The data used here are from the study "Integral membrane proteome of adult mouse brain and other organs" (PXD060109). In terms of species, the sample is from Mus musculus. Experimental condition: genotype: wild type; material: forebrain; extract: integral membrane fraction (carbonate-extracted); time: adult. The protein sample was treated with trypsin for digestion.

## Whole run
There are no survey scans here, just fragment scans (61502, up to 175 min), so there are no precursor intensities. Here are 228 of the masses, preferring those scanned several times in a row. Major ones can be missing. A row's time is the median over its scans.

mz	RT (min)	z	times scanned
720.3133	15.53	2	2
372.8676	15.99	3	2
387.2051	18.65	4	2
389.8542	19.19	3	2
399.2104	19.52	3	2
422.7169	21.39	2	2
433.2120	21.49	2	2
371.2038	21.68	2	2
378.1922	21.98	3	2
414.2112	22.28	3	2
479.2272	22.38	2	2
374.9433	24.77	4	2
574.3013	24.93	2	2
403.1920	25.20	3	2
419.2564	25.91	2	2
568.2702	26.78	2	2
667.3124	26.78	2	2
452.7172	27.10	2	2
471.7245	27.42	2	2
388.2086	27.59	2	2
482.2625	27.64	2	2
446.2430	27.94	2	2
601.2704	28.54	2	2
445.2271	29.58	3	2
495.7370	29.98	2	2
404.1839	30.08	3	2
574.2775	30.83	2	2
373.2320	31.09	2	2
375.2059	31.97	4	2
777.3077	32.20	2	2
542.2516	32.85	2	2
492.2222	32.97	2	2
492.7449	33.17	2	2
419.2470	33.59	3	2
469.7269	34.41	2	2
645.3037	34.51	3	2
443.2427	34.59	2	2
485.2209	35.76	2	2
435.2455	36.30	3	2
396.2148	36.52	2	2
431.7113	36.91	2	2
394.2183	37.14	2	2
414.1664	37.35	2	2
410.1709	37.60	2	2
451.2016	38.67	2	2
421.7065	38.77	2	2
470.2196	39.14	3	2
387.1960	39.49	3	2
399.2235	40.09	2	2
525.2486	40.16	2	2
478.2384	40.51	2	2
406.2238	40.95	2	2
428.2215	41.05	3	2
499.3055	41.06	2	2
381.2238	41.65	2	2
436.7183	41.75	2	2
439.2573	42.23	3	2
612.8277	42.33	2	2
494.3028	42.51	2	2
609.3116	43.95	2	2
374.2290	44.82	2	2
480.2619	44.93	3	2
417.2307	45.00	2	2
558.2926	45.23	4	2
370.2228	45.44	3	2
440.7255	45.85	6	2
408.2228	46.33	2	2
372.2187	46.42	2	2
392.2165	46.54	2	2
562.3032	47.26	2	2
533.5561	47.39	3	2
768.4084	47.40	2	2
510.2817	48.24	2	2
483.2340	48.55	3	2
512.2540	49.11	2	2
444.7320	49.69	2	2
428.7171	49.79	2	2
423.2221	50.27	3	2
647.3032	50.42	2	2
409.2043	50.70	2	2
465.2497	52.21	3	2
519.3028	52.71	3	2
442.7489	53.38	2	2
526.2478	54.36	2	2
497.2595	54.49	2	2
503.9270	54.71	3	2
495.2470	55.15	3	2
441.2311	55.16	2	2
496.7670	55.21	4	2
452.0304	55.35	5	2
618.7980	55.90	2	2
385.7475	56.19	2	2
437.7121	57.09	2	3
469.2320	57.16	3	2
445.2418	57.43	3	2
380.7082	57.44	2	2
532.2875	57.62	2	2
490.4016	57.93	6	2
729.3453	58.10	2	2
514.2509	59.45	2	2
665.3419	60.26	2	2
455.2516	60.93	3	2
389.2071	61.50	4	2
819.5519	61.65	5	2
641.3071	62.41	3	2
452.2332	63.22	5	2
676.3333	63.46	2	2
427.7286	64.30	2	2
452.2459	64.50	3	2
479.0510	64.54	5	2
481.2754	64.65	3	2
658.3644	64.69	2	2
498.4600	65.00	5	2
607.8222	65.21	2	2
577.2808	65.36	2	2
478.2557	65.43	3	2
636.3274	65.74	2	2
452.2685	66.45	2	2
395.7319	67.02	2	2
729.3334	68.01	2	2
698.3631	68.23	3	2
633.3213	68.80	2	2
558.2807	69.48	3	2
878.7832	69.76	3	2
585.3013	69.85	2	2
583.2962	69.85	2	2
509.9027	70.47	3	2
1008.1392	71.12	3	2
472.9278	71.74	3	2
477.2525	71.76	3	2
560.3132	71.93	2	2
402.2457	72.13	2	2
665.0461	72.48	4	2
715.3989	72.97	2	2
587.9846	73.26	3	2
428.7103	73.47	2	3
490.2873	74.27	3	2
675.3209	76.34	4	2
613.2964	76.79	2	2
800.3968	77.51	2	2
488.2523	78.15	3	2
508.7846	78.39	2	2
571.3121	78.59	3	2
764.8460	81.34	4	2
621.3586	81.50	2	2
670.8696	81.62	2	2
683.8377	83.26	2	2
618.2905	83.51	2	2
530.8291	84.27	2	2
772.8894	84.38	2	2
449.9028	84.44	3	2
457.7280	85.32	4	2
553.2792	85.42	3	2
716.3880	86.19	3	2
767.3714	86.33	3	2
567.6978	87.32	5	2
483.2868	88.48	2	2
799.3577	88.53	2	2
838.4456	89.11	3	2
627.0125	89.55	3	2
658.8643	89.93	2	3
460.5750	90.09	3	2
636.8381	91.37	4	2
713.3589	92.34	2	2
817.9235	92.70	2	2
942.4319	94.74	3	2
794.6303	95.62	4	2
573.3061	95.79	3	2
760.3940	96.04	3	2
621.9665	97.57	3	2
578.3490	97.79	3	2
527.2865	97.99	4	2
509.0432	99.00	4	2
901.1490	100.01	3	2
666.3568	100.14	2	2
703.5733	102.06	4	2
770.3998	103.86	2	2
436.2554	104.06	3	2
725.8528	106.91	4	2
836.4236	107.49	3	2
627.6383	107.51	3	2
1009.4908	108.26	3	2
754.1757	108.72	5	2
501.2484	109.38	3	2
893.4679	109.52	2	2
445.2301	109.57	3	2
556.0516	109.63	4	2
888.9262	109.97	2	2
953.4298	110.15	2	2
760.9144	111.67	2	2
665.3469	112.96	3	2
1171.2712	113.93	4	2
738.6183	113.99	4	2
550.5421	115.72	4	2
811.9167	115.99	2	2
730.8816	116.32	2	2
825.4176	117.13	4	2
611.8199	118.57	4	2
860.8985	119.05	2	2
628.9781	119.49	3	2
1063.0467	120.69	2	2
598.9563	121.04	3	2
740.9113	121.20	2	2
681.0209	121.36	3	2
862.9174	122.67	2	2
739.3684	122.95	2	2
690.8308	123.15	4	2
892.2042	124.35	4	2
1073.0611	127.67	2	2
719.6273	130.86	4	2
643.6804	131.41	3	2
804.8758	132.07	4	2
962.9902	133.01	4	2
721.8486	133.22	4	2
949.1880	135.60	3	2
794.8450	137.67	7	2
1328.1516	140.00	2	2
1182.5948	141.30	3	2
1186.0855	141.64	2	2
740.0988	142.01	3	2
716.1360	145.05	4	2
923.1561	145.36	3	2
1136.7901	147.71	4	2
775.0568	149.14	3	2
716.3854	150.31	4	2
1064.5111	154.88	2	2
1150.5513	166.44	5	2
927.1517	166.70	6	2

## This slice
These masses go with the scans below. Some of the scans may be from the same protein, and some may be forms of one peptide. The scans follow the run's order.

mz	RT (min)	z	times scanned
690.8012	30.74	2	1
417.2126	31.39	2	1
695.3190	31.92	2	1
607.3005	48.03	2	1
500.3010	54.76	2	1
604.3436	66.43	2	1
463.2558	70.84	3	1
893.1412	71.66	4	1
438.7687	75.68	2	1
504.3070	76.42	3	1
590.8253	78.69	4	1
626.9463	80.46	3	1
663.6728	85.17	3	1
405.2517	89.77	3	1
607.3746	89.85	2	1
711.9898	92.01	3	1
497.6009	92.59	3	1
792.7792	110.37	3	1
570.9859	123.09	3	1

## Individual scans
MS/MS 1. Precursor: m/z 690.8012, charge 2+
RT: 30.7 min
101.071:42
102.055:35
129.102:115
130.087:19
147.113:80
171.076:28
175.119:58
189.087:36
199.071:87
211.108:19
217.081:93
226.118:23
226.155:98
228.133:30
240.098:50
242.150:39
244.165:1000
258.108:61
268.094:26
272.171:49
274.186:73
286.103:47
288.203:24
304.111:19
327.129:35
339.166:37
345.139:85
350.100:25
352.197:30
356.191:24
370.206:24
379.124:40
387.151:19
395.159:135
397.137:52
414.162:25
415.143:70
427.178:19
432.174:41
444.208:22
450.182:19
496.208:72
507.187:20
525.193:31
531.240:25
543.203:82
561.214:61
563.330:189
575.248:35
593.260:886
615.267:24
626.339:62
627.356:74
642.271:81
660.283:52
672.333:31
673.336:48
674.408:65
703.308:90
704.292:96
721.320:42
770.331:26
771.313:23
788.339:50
Rank 1: ESSEQVQPTC[+47.9847]PK
Chance of being right: 0.90
From: Tetraspanin-2 (Tspan2, Q922J6)
Ions assigned: 101.071 -> imm(Q), 102.055 -> a1, 129.102 -> y1-H2O, 130.087 -> y1-NH3, 147.113 -> y1, 189.087 -> a2, 199.071 -> b2-H2O, 217.081 -> b2, 226.118 -> int. QP, 226.155 -> y2-H2O, 228.133 -> int. QV, 240.098 -> int. EQ-H2O, 244.165 -> y2, 258.108 -> int. EQ, 286.103 -> b3-H2O, 304.111 -> b3, 327.129 -> int. SEQ-H2O, 345.139 -> int. SEQ, 350.100 -> int. PTC[+47.9847], 356.191 -> int. QVQ, 395.159 -> y3, 415.143 -> b4-H2O, 432.174 -> int. SSEQ, 444.208 -> int. SEQV, 496.208 -> y4, 543.203 -> b5-H2O, 561.214 -> b5, 575.248 -> y5-H2O, 593.260 -> y5, 642.271 -> b6-H2O, 660.283 -> b6, 703.308 -> y6-H2O, 704.292 -> y6-NH3, 721.320 -> y6, 770.331 -> b7-H2O, 771.313 -> b7-NH3, 788.339 -> b7

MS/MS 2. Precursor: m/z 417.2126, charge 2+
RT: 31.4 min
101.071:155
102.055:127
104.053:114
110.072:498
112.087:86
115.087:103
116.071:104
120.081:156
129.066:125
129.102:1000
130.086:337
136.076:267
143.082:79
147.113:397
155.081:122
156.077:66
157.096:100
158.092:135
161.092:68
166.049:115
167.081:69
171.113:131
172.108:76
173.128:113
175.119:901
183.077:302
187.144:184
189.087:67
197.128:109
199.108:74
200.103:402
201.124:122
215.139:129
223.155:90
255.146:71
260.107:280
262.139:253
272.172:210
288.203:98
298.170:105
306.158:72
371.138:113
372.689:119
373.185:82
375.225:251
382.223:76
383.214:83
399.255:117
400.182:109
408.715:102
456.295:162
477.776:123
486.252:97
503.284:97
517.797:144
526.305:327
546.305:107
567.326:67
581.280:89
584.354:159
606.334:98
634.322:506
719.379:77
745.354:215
Rank 1: AQMQIDK
Chance of being right: 0.99
From: UPF0606 protein KIAA1549 (Kiaa1549, Q68FD9)
Ions assigned: 101.071 -> imm(Q), 104.053 -> imm(M), 129.102 -> y1-H2O, 130.086 -> y1-NH3, 147.113 -> y1, 172.108 -> a2, 183.077 -> b2-NH3, 200.103 -> b2, 262.139 -> y2, 372.689 -> y6-H2O++, 375.225 -> y3, 486.252 -> y4-NH3, 503.284 -> y4, 634.322 -> y5, 745.354 -> y6-NH3

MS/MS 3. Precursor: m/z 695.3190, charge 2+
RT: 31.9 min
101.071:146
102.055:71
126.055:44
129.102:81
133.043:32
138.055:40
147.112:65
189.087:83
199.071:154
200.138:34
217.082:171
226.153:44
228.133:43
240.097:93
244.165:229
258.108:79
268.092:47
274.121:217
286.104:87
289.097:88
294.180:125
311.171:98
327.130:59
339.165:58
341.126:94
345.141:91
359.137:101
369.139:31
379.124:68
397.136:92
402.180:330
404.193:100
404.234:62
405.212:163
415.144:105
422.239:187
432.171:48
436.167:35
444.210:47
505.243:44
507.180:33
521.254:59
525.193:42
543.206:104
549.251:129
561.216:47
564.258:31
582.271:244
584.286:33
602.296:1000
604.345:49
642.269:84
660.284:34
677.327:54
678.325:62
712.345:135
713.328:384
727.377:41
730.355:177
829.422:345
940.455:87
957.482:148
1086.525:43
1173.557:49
Relative to scan 1, the neutral mass is about 9.04 Da heavier. Recurring here: that scan's b2, b5, b6, y1 and y2. Moved by the same mass: that scan's y3 to 404.193, y4 to 505.243, y5 to 602.296, y6 to 730.355.
Rank 1: ESSEQVQPTC[+57.0215]PK
Chance of being right: 0.99
From: Tetraspanin-2 (Tspan2, Q922J6)
Ions assigned: 101.071 -> imm(Q), 102.055 -> a1, 129.102 -> y1-H2O, 133.043 -> imm(C(cam)), 147.112 -> y1, 189.087 -> a2, 199.071 -> b2-H2O, 200.138 -> int. QV-CO, 217.082 -> b2, 226.153 -> y2-H2O, 228.133 -> int. QV, 240.097 -> int. EQ-H2O, 244.165 -> y2, 258.108 -> int. EQ, 286.104 -> b3-H2O, 327.130 -> int. SEQ-H2O, 341.126 -> int. PTC[+57.0215]-H2O, 345.141 -> int. SEQ, 359.137 -> int. PTC[+57.0215], 404.193 -> y3, 415.144 -> b4-H2O, 432.171 -> int. SSEQ, 444.210 -> int. SEQV, 505.243 -> y4, 543.206 -> b5-H2O, 561.216 -> b5, 584.286 -> y5-H2O, 602.296 -> y5, 642.269 -> b6-H2O, 660.284 -> b6, 712.345 -> y6-H2O, 713.328 -> y6-NH3, 730.355 -> y6, 829.422 -> y7, 940.455 -> y8-NH3, 957.482 -> y8, 1086.525 -> y9, 1173.557 -> y10

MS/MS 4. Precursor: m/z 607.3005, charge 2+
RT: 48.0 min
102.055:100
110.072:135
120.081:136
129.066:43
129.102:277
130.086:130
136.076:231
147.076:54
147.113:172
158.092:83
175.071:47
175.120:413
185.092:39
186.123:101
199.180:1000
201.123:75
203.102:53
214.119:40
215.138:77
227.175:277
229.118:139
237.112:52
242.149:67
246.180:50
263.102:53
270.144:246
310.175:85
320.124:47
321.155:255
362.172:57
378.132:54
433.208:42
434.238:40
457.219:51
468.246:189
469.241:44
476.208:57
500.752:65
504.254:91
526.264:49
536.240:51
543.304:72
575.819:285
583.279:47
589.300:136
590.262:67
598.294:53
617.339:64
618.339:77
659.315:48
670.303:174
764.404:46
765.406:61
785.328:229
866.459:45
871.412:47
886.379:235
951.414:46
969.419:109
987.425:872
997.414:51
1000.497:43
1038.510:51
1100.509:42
Rank 1: LITTDSDGTYK
Chance of being right: 0.99
From: UPF0606 protein KIAA1549 (Kiaa1549, Q68FD9)
Ions assigned: 129.102 -> y1-H2O, 130.086 -> y1-NH3, 136.076 -> imm(Y), 147.113 -> y1, 185.092 -> int. TT-H2O, 199.180 -> a2, 203.102 -> int. TT, 215.138 -> int. IT, 227.175 -> b2, 310.175 -> y2, 468.246 -> y4, 598.294 -> precursor-H2O++, 670.303 -> y6, 785.328 -> y7, 886.379 -> y8, 969.419 -> y9-H2O, 987.425 -> y9, 1100.509 -> y10

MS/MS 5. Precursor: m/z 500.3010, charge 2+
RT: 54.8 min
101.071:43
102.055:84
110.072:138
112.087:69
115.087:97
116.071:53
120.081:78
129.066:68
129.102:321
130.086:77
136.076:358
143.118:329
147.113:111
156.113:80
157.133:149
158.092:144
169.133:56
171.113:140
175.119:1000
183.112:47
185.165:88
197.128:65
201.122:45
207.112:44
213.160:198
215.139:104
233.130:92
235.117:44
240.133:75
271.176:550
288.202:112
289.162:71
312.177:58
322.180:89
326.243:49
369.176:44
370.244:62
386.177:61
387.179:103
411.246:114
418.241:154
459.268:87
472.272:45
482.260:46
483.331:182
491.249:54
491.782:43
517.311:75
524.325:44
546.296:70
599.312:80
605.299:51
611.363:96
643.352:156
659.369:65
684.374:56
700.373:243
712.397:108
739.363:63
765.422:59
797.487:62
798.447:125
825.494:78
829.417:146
Rank 1: AIREELLR
Chance of being right: 0.99
From: UPF0606 protein KIAA1549 (Kiaa1549, Q68FD9)
Ions assigned: 102.055 -> imm(E), 112.087 -> imm(R-NH3), 157.133 -> a2, 158.092 -> y1-NH3, 175.119 -> y1, 271.176 -> y2-NH3, 288.202 -> y2, 491.782 -> precursor-NH3++, 599.312 -> b5, 659.369 -> y5, 712.397 -> b6, 798.447 -> y6-NH3

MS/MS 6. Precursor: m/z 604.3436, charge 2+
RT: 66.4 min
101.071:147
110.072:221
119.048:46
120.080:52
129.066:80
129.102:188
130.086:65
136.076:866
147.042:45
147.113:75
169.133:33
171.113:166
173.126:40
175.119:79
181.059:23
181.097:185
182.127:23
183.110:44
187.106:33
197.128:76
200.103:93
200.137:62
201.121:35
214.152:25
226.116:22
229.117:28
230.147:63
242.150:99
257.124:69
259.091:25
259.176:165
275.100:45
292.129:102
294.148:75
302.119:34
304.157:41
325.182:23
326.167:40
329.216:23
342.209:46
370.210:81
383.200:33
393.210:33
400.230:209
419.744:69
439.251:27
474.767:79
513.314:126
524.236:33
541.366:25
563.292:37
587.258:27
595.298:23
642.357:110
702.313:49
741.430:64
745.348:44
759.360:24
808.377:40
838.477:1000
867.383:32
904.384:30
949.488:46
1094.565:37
Rank 1: IGAQPVEIPAGR
Chance of being right: 0.99
From: UPF0606 protein KIAA1549 (Kiaa1549, Q68FD9)
Ions assigned: 101.071 -> imm(Q), 171.113 -> b2, 175.119 -> y1, 214.152 -> a3, 242.150 -> b3, 257.124 -> int. GAQ, 370.210 -> b4, 383.200 -> y4-NH3, 400.230 -> y4, 419.744 -> y8++, 474.767 -> y9-H2O++, 513.314 -> y5, 642.357 -> y6, 741.430 -> y7, 838.477 -> y8

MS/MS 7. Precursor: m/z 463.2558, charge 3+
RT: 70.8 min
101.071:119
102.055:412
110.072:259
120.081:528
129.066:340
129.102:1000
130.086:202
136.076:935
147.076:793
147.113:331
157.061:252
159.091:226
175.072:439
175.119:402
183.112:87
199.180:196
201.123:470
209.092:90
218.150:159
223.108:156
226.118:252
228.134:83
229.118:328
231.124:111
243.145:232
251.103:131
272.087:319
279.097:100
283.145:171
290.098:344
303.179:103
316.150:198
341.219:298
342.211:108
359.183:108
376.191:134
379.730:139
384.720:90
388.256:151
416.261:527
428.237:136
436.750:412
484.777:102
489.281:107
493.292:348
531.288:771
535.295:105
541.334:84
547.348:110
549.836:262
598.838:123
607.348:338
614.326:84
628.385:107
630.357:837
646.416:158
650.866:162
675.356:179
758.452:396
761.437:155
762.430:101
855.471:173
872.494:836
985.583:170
Rank 1: SSDLINKVDLQR
Chance of being right: 0.99
From: UPF0606 protein KIAA1549 (Kiaa1549, Q68FD9)
Ions assigned: 101.071 -> imm(Q), 147.076 -> a2, 157.061 -> b2-H2O, 175.072 -> b2, 175.119 -> y1, 201.123 -> int. DL-CO, 228.134 -> int. IN, 229.118 -> int. DL, 243.145 -> int. NK, 272.087 -> b3-H2O, 290.098 -> b3, 303.179 -> y2, 316.150 -> int. SDL, 341.219 -> int. LIN, 342.211 -> int. NKV, 379.730 -> y6++, 416.261 -> y3, 428.237 -> y7-NH3++, 436.750 -> y7++, 484.777 -> y8-NH3++, 493.292 -> y8++, 531.288 -> y4, 549.836 -> y9++, 598.838 -> y10-NH3++, 607.348 -> y10++, 630.357 -> y5, 650.866 -> y11++, 758.452 -> y6, 855.471 -> y7-NH3, 872.494 -> y7, 985.583 -> y8

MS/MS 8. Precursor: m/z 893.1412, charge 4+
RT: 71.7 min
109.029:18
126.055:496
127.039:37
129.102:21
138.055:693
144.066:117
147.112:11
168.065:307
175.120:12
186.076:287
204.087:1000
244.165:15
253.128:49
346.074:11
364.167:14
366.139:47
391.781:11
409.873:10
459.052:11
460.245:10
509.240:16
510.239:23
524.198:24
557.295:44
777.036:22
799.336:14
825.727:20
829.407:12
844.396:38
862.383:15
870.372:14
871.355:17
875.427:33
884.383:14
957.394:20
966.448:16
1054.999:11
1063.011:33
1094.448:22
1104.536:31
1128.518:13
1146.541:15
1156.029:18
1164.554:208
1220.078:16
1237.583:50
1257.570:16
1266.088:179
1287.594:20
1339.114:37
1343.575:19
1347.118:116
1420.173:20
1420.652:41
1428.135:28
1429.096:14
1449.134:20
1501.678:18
Rank 1: ARGN[+1444.5339]GTLITFHSAFQC[+57.0215]C[+57.0215]GK
Chance of being right: 0.90
From: Tetraspanin-2 (Tspan2, Q922J6)
Ions assigned: 129.102 -> y1-H2O, 138.055 -> HexNAc fragment oxonium, 144.066 -> HexNAc fragment oxonium, 147.112 -> y1, 168.065 -> HexNAc-2H2O oxonium, 186.076 -> HexNAc-H2O oxonium, 204.087 -> HexNAc oxonium, 364.167 -> y3, 366.139 -> HexHexNAc oxonium, 524.198 -> y4, 799.336 -> y6, 844.396 -> Y2+++, 870.372 -> y7, 957.394 -> y8, 1063.011 -> Y0++, 1094.448 -> y9, 1164.554 -> Y1++, 1237.583 -> Y1+Fuc++, 1266.088 -> Y2++, 1339.114 -> Y2+Fuc++, 1347.118 -> Y3++, 1428.135 -> Y4++

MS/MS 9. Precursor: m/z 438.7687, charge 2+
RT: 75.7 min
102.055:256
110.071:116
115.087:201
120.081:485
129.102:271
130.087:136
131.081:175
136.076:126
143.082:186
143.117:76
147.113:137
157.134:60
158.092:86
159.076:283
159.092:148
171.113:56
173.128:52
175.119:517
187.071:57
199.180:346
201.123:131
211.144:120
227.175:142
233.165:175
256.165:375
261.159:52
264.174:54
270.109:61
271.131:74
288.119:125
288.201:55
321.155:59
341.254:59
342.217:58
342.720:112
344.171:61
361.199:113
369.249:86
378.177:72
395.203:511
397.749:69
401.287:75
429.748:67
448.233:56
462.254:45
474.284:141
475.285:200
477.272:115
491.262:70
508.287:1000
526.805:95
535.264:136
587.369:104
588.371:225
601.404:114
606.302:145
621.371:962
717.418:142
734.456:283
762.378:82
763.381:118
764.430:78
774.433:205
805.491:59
Rank 1: AAIILGYR
Chance of being right: 0.99
From: UPF0606 protein KIAA1549 (Kiaa1549, Q68FD9)
Ions assigned: 115.087 -> a2, 136.076 -> imm(Y), 143.082 -> b2, 143.117 -> int. LG-CO, 158.092 -> y1-NH3, 171.113 -> int. LG, 175.119 -> y1, 199.180 -> int. II-CO, 227.175 -> int. II, 256.165 -> b3, 321.155 -> y2-NH3, 341.254 -> a4, 369.249 -> b4, 378.177 -> y3-NH3, 395.203 -> y3, 491.262 -> y4-NH3, 508.287 -> y4, 621.371 -> y5, 734.456 -> y6, 805.491 -> y7

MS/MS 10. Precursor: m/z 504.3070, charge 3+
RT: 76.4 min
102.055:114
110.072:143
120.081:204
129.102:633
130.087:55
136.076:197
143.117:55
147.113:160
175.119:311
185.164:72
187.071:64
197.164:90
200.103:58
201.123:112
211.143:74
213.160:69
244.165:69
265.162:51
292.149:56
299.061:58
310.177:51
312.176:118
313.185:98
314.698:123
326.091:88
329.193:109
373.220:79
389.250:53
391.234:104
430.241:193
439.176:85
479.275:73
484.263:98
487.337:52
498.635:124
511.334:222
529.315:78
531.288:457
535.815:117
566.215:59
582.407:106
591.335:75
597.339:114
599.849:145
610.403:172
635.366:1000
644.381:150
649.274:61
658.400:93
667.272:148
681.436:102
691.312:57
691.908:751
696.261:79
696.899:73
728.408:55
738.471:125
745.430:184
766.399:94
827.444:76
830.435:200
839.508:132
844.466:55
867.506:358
Rank 1: KLAQLLSEVPTRR
Chance of being right: 0.99
From: UPF0606 protein KIAA1549 (Kiaa1549, Q68FD9)
Ions assigned: 102.055 -> imm(E), 175.119 -> y1, 265.162 -> y4++, 313.185 -> int. LAQ, 314.698 -> y5++, 479.275 -> y8++, 498.635 -> precursor-NH3+++, 529.315 -> y4, 535.815 -> y9++, 591.335 -> y10-NH3++, 599.849 -> y10++, 635.366 -> y11++, 691.908 -> y12++, 827.444 -> y7-NH3, 844.466 -> y7

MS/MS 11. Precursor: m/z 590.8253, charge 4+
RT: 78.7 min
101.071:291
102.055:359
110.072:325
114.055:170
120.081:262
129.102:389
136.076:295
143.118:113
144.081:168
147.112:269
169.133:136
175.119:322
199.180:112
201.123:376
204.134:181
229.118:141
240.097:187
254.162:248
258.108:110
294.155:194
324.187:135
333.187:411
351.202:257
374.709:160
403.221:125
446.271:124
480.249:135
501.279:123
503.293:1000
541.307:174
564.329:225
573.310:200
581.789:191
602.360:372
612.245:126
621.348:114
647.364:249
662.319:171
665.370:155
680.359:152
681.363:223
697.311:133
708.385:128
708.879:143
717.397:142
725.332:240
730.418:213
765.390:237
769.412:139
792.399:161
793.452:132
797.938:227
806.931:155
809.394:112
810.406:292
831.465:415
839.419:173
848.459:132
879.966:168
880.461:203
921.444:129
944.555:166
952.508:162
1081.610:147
Rank 1: PRPVGGTTGSQIQHLTQVGIASR
Chance of being right: 0.99
From: UPF0606 protein KIAA1549 (Kiaa1549, Q68FD9)
Ions assigned: 101.071 -> imm(Q), 110.072 -> imm(H), 175.119 -> y1, 254.162 -> b2, 324.187 -> b7-H2O++, 333.187 -> y3, 374.709 -> b8-H2O++, 403.221 -> b9-H2O++, 446.271 -> y4, 503.293 -> y5, 541.307 -> y10++, 564.329 -> b6, 602.360 -> y6, 647.364 -> b7-H2O, 665.370 -> b7, 708.879 -> b14++, 717.397 -> y13-NH3++, 730.418 -> y7, 797.938 -> y15++, 806.931 -> b16-H2O++, 831.465 -> y8, 848.459 -> y16++, 879.966 -> b17++, 880.461 -> b17++ M+1, 944.555 -> y9, 1081.610 -> y10

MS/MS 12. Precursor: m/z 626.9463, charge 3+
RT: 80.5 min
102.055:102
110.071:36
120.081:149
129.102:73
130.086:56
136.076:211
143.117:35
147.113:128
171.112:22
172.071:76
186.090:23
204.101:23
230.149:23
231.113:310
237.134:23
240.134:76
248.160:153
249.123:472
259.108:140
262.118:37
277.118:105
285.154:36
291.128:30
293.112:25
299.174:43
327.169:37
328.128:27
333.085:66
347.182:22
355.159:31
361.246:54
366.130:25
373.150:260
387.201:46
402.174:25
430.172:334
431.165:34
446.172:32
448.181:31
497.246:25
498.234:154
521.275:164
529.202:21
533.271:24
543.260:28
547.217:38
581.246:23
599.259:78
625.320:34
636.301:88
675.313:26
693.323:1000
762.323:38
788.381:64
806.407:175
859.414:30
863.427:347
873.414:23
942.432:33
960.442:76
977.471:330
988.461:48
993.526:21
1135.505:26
Rank 1: HVQSM[+15.9949]YEEAYSDYLK
Chance of being right: 0.99
From: Tetraspanin-2 (Tspan2, Q922J6)
Ions assigned: 102.055 -> imm(E), 110.071 -> imm(H), 129.102 -> y1-H2O, 130.086 -> y1-NH3, 136.076 -> imm(Y), 147.113 -> y1, 237.134 -> b2, 291.128 -> b5-H2O++, 347.182 -> b3-H2O, 373.150 -> b6-NH3++, 581.246 -> b5-H2O, 599.259 -> b5, 625.320 -> y5, 762.323 -> b6, 788.381 -> y6, 859.414 -> y7, 988.461 -> y8

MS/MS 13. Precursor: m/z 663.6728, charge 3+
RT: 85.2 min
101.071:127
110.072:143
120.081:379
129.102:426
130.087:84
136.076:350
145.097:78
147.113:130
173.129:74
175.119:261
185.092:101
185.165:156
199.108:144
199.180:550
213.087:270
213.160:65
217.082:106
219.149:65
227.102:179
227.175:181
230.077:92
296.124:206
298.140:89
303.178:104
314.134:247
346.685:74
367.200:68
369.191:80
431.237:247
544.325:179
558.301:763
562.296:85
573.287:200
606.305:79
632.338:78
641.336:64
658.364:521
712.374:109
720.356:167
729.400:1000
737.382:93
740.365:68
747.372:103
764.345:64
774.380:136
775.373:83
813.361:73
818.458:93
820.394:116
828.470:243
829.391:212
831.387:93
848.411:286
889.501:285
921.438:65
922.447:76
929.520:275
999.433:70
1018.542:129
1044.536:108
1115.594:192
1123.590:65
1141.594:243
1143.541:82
Rank 1: TDKLDFQPDTVANIQQR
Chance of being right: 0.99
From: UPF0606 protein KIAA1549 (Kiaa1549, Q68FD9)
Ions assigned: 101.071 -> imm(Q), 120.081 -> imm(F), 175.119 -> y1, 185.092 -> int. PD-CO, 213.087 -> int. PD, 217.082 -> b2, 296.124 -> int. PDT-H2O, 303.178 -> y2, 314.134 -> int. PDT, 431.237 -> y3, 544.325 -> y4, 562.296 -> y10-H2O++, 573.287 -> b5, 641.336 -> y5-NH3, 658.364 -> y5, 712.374 -> y6-NH3, 720.356 -> b6, 729.400 -> y6, 828.470 -> y7, 831.387 -> b7-NH3, 848.411 -> b7, 929.520 -> y8, 1044.536 -> y9, 1123.590 -> y10-H2O, 1141.594 -> y10, 1143.541 -> b10-H2O
Likely also present: LVPEAAEITASVK [z=2] - 147.113 -> y1, 213.160 -> b2, 818.458 -> y8, 889.501 -> y9, 1018.542 -> y10, 1115.594 -> y11

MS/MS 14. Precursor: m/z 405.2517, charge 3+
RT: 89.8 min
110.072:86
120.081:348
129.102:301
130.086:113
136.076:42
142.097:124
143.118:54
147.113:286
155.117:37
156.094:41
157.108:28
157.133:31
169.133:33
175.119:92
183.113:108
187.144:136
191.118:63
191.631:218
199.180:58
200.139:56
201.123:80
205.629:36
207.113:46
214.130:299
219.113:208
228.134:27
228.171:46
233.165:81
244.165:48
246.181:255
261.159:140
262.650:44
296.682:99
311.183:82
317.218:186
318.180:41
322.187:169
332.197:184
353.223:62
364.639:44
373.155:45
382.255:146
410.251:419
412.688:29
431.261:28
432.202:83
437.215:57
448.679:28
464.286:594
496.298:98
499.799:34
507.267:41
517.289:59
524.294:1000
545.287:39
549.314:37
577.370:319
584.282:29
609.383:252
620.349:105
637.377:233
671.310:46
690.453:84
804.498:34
Rank 1: RGPVNIIFAVK
Chance of being right: 0.99
From: UPF0606 protein KIAA1549 (Kiaa1549, Q68FD9)
Ions assigned: 120.081 -> imm(F), 129.102 -> y1-H2O, 130.086 -> y1-NH3, 147.113 -> y1, 156.094 -> b3++, 191.118 -> int. FA-CO, 200.139 -> int. NI-CO, 205.629 -> b4++, 214.130 -> b2, 219.113 -> int. FA, 228.134 -> int. NI, 228.171 -> y2-H2O, 233.165 -> int. IF-CO, 246.181 -> y2, 261.159 -> int. IF, 262.650 -> b5++, 311.183 -> b3, 317.218 -> y3, 318.180 -> int. FAV, 332.197 -> int. IFA, 382.255 -> a4, 410.251 -> b4, 464.286 -> y4, 496.298 -> a5, 507.267 -> b5-NH3, 524.294 -> b5, 577.370 -> y5, 609.383 -> a6, 620.349 -> b6-NH3, 637.377 -> b6, 690.453 -> y6, 804.498 -> y7

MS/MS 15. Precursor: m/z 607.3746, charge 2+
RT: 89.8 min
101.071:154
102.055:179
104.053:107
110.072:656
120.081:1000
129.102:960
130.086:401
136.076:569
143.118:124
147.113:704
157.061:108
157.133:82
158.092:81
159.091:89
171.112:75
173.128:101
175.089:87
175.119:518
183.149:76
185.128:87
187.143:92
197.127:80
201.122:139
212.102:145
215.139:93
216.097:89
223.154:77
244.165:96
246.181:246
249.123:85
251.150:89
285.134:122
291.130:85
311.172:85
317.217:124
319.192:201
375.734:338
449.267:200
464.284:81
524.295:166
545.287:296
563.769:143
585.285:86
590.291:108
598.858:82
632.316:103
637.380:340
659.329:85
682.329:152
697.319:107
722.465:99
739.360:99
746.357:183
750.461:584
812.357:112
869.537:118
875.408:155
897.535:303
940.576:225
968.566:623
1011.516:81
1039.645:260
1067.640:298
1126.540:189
Same neutral mass as scan 14, in a different charge state and at about the same time. Recurring here: that scan's b5, b6, y1, y2, y3 and y4.
Rank 1: RGPVNIIFAVK
Chance of being right: 0.99
From: UPF0606 protein KIAA1549 (Kiaa1549, Q68FD9)
Ions assigned: 120.081 -> imm(F), 129.102 -> y1-H2O, 130.086 -> y1-NH3, 143.118 -> int. AV-CO, 147.113 -> y1, 171.112 -> int. AV, 197.127 -> int. PV, 246.181 -> y2, 311.172 -> int. PVN, 317.217 -> y3, 319.192 -> b6++, 375.734 -> b7++, 449.267 -> b8++, 464.284 -> y4, 524.295 -> b5, 598.858 -> precursor-NH3++, 637.380 -> b6, 722.465 -> a7, 750.461 -> b7, 869.537 -> a8, 897.535 -> b8, 940.576 -> a9, 968.566 -> b9, 1039.645 -> a10, 1067.640 -> b10

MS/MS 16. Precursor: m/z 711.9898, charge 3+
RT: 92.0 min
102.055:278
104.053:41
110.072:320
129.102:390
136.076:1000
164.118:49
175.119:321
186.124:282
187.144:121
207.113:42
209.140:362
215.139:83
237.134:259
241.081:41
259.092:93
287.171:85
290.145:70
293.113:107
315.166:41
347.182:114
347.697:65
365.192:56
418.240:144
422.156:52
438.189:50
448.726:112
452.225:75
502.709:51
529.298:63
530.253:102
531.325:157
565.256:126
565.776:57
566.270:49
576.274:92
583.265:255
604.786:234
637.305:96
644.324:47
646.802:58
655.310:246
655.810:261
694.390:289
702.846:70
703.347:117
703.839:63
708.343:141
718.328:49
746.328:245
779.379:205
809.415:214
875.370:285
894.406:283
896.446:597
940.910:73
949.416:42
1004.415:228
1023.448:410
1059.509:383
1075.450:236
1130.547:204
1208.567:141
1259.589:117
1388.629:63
Rank 1: HVQSMYEEAYSDYLKDR
Chance of being right: 0.99
From: Tetraspanin-2 (Tspan2, Q922J6)
Ions assigned: 102.055 -> imm(E), 104.053 -> imm(M), 110.072 -> imm(H), 136.076 -> imm(Y), 175.119 -> y1, 209.140 -> a2, 237.134 -> b2, 241.081 -> int. EE-H2O, 259.092 -> int. EE, 290.145 -> y2, 293.113 -> int. YE, 315.166 -> int. VQS, 347.182 -> b3-H2O, 347.697 -> y5++, 365.192 -> b3, 418.240 -> y3, 422.156 -> int. YEE, 438.189 -> b7++, 448.726 -> y7++, 452.225 -> b4, 502.709 -> b8++, 530.253 -> y8++, 531.325 -> y4, 565.256 -> b5-H2O, 565.776 -> y9++, 583.265 -> b5, 694.390 -> y5, 718.328 -> a6, 746.328 -> b6, 809.415 -> y6, 875.370 -> b7, 896.446 -> y7, 940.910 -> y15-NH3++, 949.416 -> y15++, 1004.415 -> b8, 1059.509 -> y8, 1075.450 -> b9, 1130.547 -> y9, 1259.589 -> y10, 1388.629 -> y11

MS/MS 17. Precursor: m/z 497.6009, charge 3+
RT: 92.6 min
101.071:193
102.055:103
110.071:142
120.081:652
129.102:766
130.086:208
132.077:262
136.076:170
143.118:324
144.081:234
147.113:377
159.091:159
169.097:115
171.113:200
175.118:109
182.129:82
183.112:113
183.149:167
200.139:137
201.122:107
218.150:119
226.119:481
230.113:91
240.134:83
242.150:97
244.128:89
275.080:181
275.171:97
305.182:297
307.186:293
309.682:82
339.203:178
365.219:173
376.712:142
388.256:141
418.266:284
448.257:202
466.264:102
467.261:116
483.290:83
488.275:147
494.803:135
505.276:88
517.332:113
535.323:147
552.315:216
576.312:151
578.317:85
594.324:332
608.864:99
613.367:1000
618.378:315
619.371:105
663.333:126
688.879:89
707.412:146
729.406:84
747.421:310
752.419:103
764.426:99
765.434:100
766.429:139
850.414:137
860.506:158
Rank 1: NC[+57.0215]IDKIETVISAK
Chance of being right: 0.99
From: Tetraspanin-2 (Tspan2, Q922J6)
Ions assigned: 102.055 -> imm(E), 129.102 -> y1-H2O, 130.086 -> y1-NH3, 147.113 -> y1, 200.139 -> y2-H2O, 201.122 -> y2-NH3, 218.150 -> y2, 275.080 -> b2, 305.182 -> y3, 418.266 -> y4, 494.803 -> y9++, 517.332 -> y5, 552.315 -> y10++, 608.864 -> y11++, 618.378 -> y6, 688.879 -> y12++, 729.406 -> y7-H2O, 747.421 -> y7, 860.506 -> y8

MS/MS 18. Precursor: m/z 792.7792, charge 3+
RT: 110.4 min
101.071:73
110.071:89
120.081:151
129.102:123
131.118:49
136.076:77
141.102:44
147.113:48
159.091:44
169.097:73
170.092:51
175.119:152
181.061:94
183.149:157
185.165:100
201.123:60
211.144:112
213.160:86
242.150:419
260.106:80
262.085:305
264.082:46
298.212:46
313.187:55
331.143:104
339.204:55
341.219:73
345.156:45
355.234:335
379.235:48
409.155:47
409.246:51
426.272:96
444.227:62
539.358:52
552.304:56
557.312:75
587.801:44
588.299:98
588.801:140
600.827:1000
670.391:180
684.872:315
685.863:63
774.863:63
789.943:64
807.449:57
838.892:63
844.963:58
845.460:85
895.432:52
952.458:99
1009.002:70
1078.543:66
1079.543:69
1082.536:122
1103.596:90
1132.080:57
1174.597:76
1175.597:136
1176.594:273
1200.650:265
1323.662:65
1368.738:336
Rank 1: IQLIAMQPIPAPPAQHPVLADR
Chance of being right: 0.90
From: UPF0606 protein KIAA1549 (Kiaa1549, Q68FD9)
Ions assigned: 101.071 -> imm(Q), 110.071 -> imm(H), 141.102 -> int. PA-CO, 169.097 -> int. PA, 175.119 -> y1, 183.149 -> int. PI-CO, 185.165 -> int. VL-CO, 211.144 -> int. PI, 213.160 -> int. VL, 242.150 -> b2, 260.106 -> int. MQ, 298.212 -> int. LIA, 331.143 -> int. AMQ, 339.204 -> int. QPI, 355.234 -> b3, 379.235 -> int. PIPA, 426.272 -> int. QLIA, 444.227 -> int. IAMQ, 539.358 -> b5, 552.304 -> y10++, 600.827 -> y11++, 670.391 -> b6, 684.872 -> y13++, 789.943 -> y15++, 807.449 -> y7, 844.963 -> b16-H2O++, 845.460 -> b16-NH3++, 1103.596 -> y10, 1200.650 -> y11, 1368.738 -> y13

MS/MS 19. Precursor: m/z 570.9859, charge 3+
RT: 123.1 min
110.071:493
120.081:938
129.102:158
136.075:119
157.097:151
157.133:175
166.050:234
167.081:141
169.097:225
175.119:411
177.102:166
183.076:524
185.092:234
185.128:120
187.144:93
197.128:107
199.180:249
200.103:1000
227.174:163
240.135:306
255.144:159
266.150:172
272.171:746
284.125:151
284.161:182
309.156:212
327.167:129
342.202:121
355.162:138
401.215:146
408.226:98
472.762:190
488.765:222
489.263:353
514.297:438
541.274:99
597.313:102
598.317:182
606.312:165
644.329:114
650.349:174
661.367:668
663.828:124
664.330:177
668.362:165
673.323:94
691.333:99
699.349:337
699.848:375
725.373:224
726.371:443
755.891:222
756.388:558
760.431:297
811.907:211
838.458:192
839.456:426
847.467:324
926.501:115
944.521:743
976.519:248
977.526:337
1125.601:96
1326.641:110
Rank 1: ILDPAASVPSVFIEPR
Chance of being right: 0.99
From: UPF0606 protein KIAA1549 (Kiaa1549, Q68FD9)
Ions assigned: 120.081 -> imm(F), 175.119 -> y1, 199.180 -> a2, 227.174 -> b2, 240.135 -> int. PAA, 255.144 -> y2-NH3, 266.150 -> int. SVP-H2O, 272.171 -> y2, 284.125 -> int. DPA, 284.161 -> int. SVP, 327.167 -> int. PAAS, 342.202 -> b3, 355.162 -> int. DPAA, 401.215 -> y3, 472.762 -> y8++, 514.297 -> y4, 650.349 -> b7-H2O, 661.367 -> y5, 668.362 -> b7, 760.431 -> y6, 847.467 -> y7, 926.501 -> y8-H2O, 944.521 -> y8

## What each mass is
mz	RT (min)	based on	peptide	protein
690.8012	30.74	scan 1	ESSEQVQPTC[+47.9847]PK	Tspan2
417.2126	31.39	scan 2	AQMQIDK	Kiaa1549
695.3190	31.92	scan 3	ESSEQVQPTC[+57.0215]PK	Tspan2
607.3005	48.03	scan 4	LITTDSDGTYK	Kiaa1549
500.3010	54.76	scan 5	AIREELLR	Kiaa1549
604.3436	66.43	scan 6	IGAQPVEIPAGR	Kiaa1549
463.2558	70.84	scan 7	SSDLINKVDLQR	Kiaa1549
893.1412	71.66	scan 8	ARGN[+1444.5339]GTLITFHSAFQC[+57.0215]C[+57.0215]GK	Tspan2
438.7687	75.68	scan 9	AAIILGYR	Kiaa1549
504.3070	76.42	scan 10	KLAQLLSEVPTRR	Kiaa1549
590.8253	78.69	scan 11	PRPVGGTTGSQIQHLTQVGIASR	Kiaa1549
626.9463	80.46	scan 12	HVQSM[+15.9949]YEEAYSDYLK	Tspan2
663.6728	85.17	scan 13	TDKLDFQPDTVANIQQR	Kiaa1549
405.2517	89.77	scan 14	RGPVNIIFAVK	Kiaa1549
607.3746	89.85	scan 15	RGPVNIIFAVK	Kiaa1549
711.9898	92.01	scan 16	HVQSMYEEAYSDYLKDR	Tspan2
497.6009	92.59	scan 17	NC[+57.0215]IDKIETVISAK	Tspan2
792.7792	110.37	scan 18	IQLIAMQPIPAPPAQHPVLADR	Kiaa1549
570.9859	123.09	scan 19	ILDPAASVPSVFIEPR	Kiaa1549

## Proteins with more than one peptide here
- Scans 1, 3, 8, 12, 16 and 17: 5 peptides of Tetraspanin-2 (Tspan2, Q922J6). These scans cover residues 119-166 and 173-185 of its 221 residues.
- Scans 2, 4, 5, 6, 7, 9, 10, 11, 13, 14, 15, 18 and 19: 12 peptides of UPF0606 protein KIAA1549 (Kiaa1549, Q68FD9). These scans cover residues 1096-1106, 1184-1196, 1245-1264, 1315-1331, 1475-1496, 1557-1579, 1608-1618, 1800-1834 and 1920-1927 of its 1940 residues.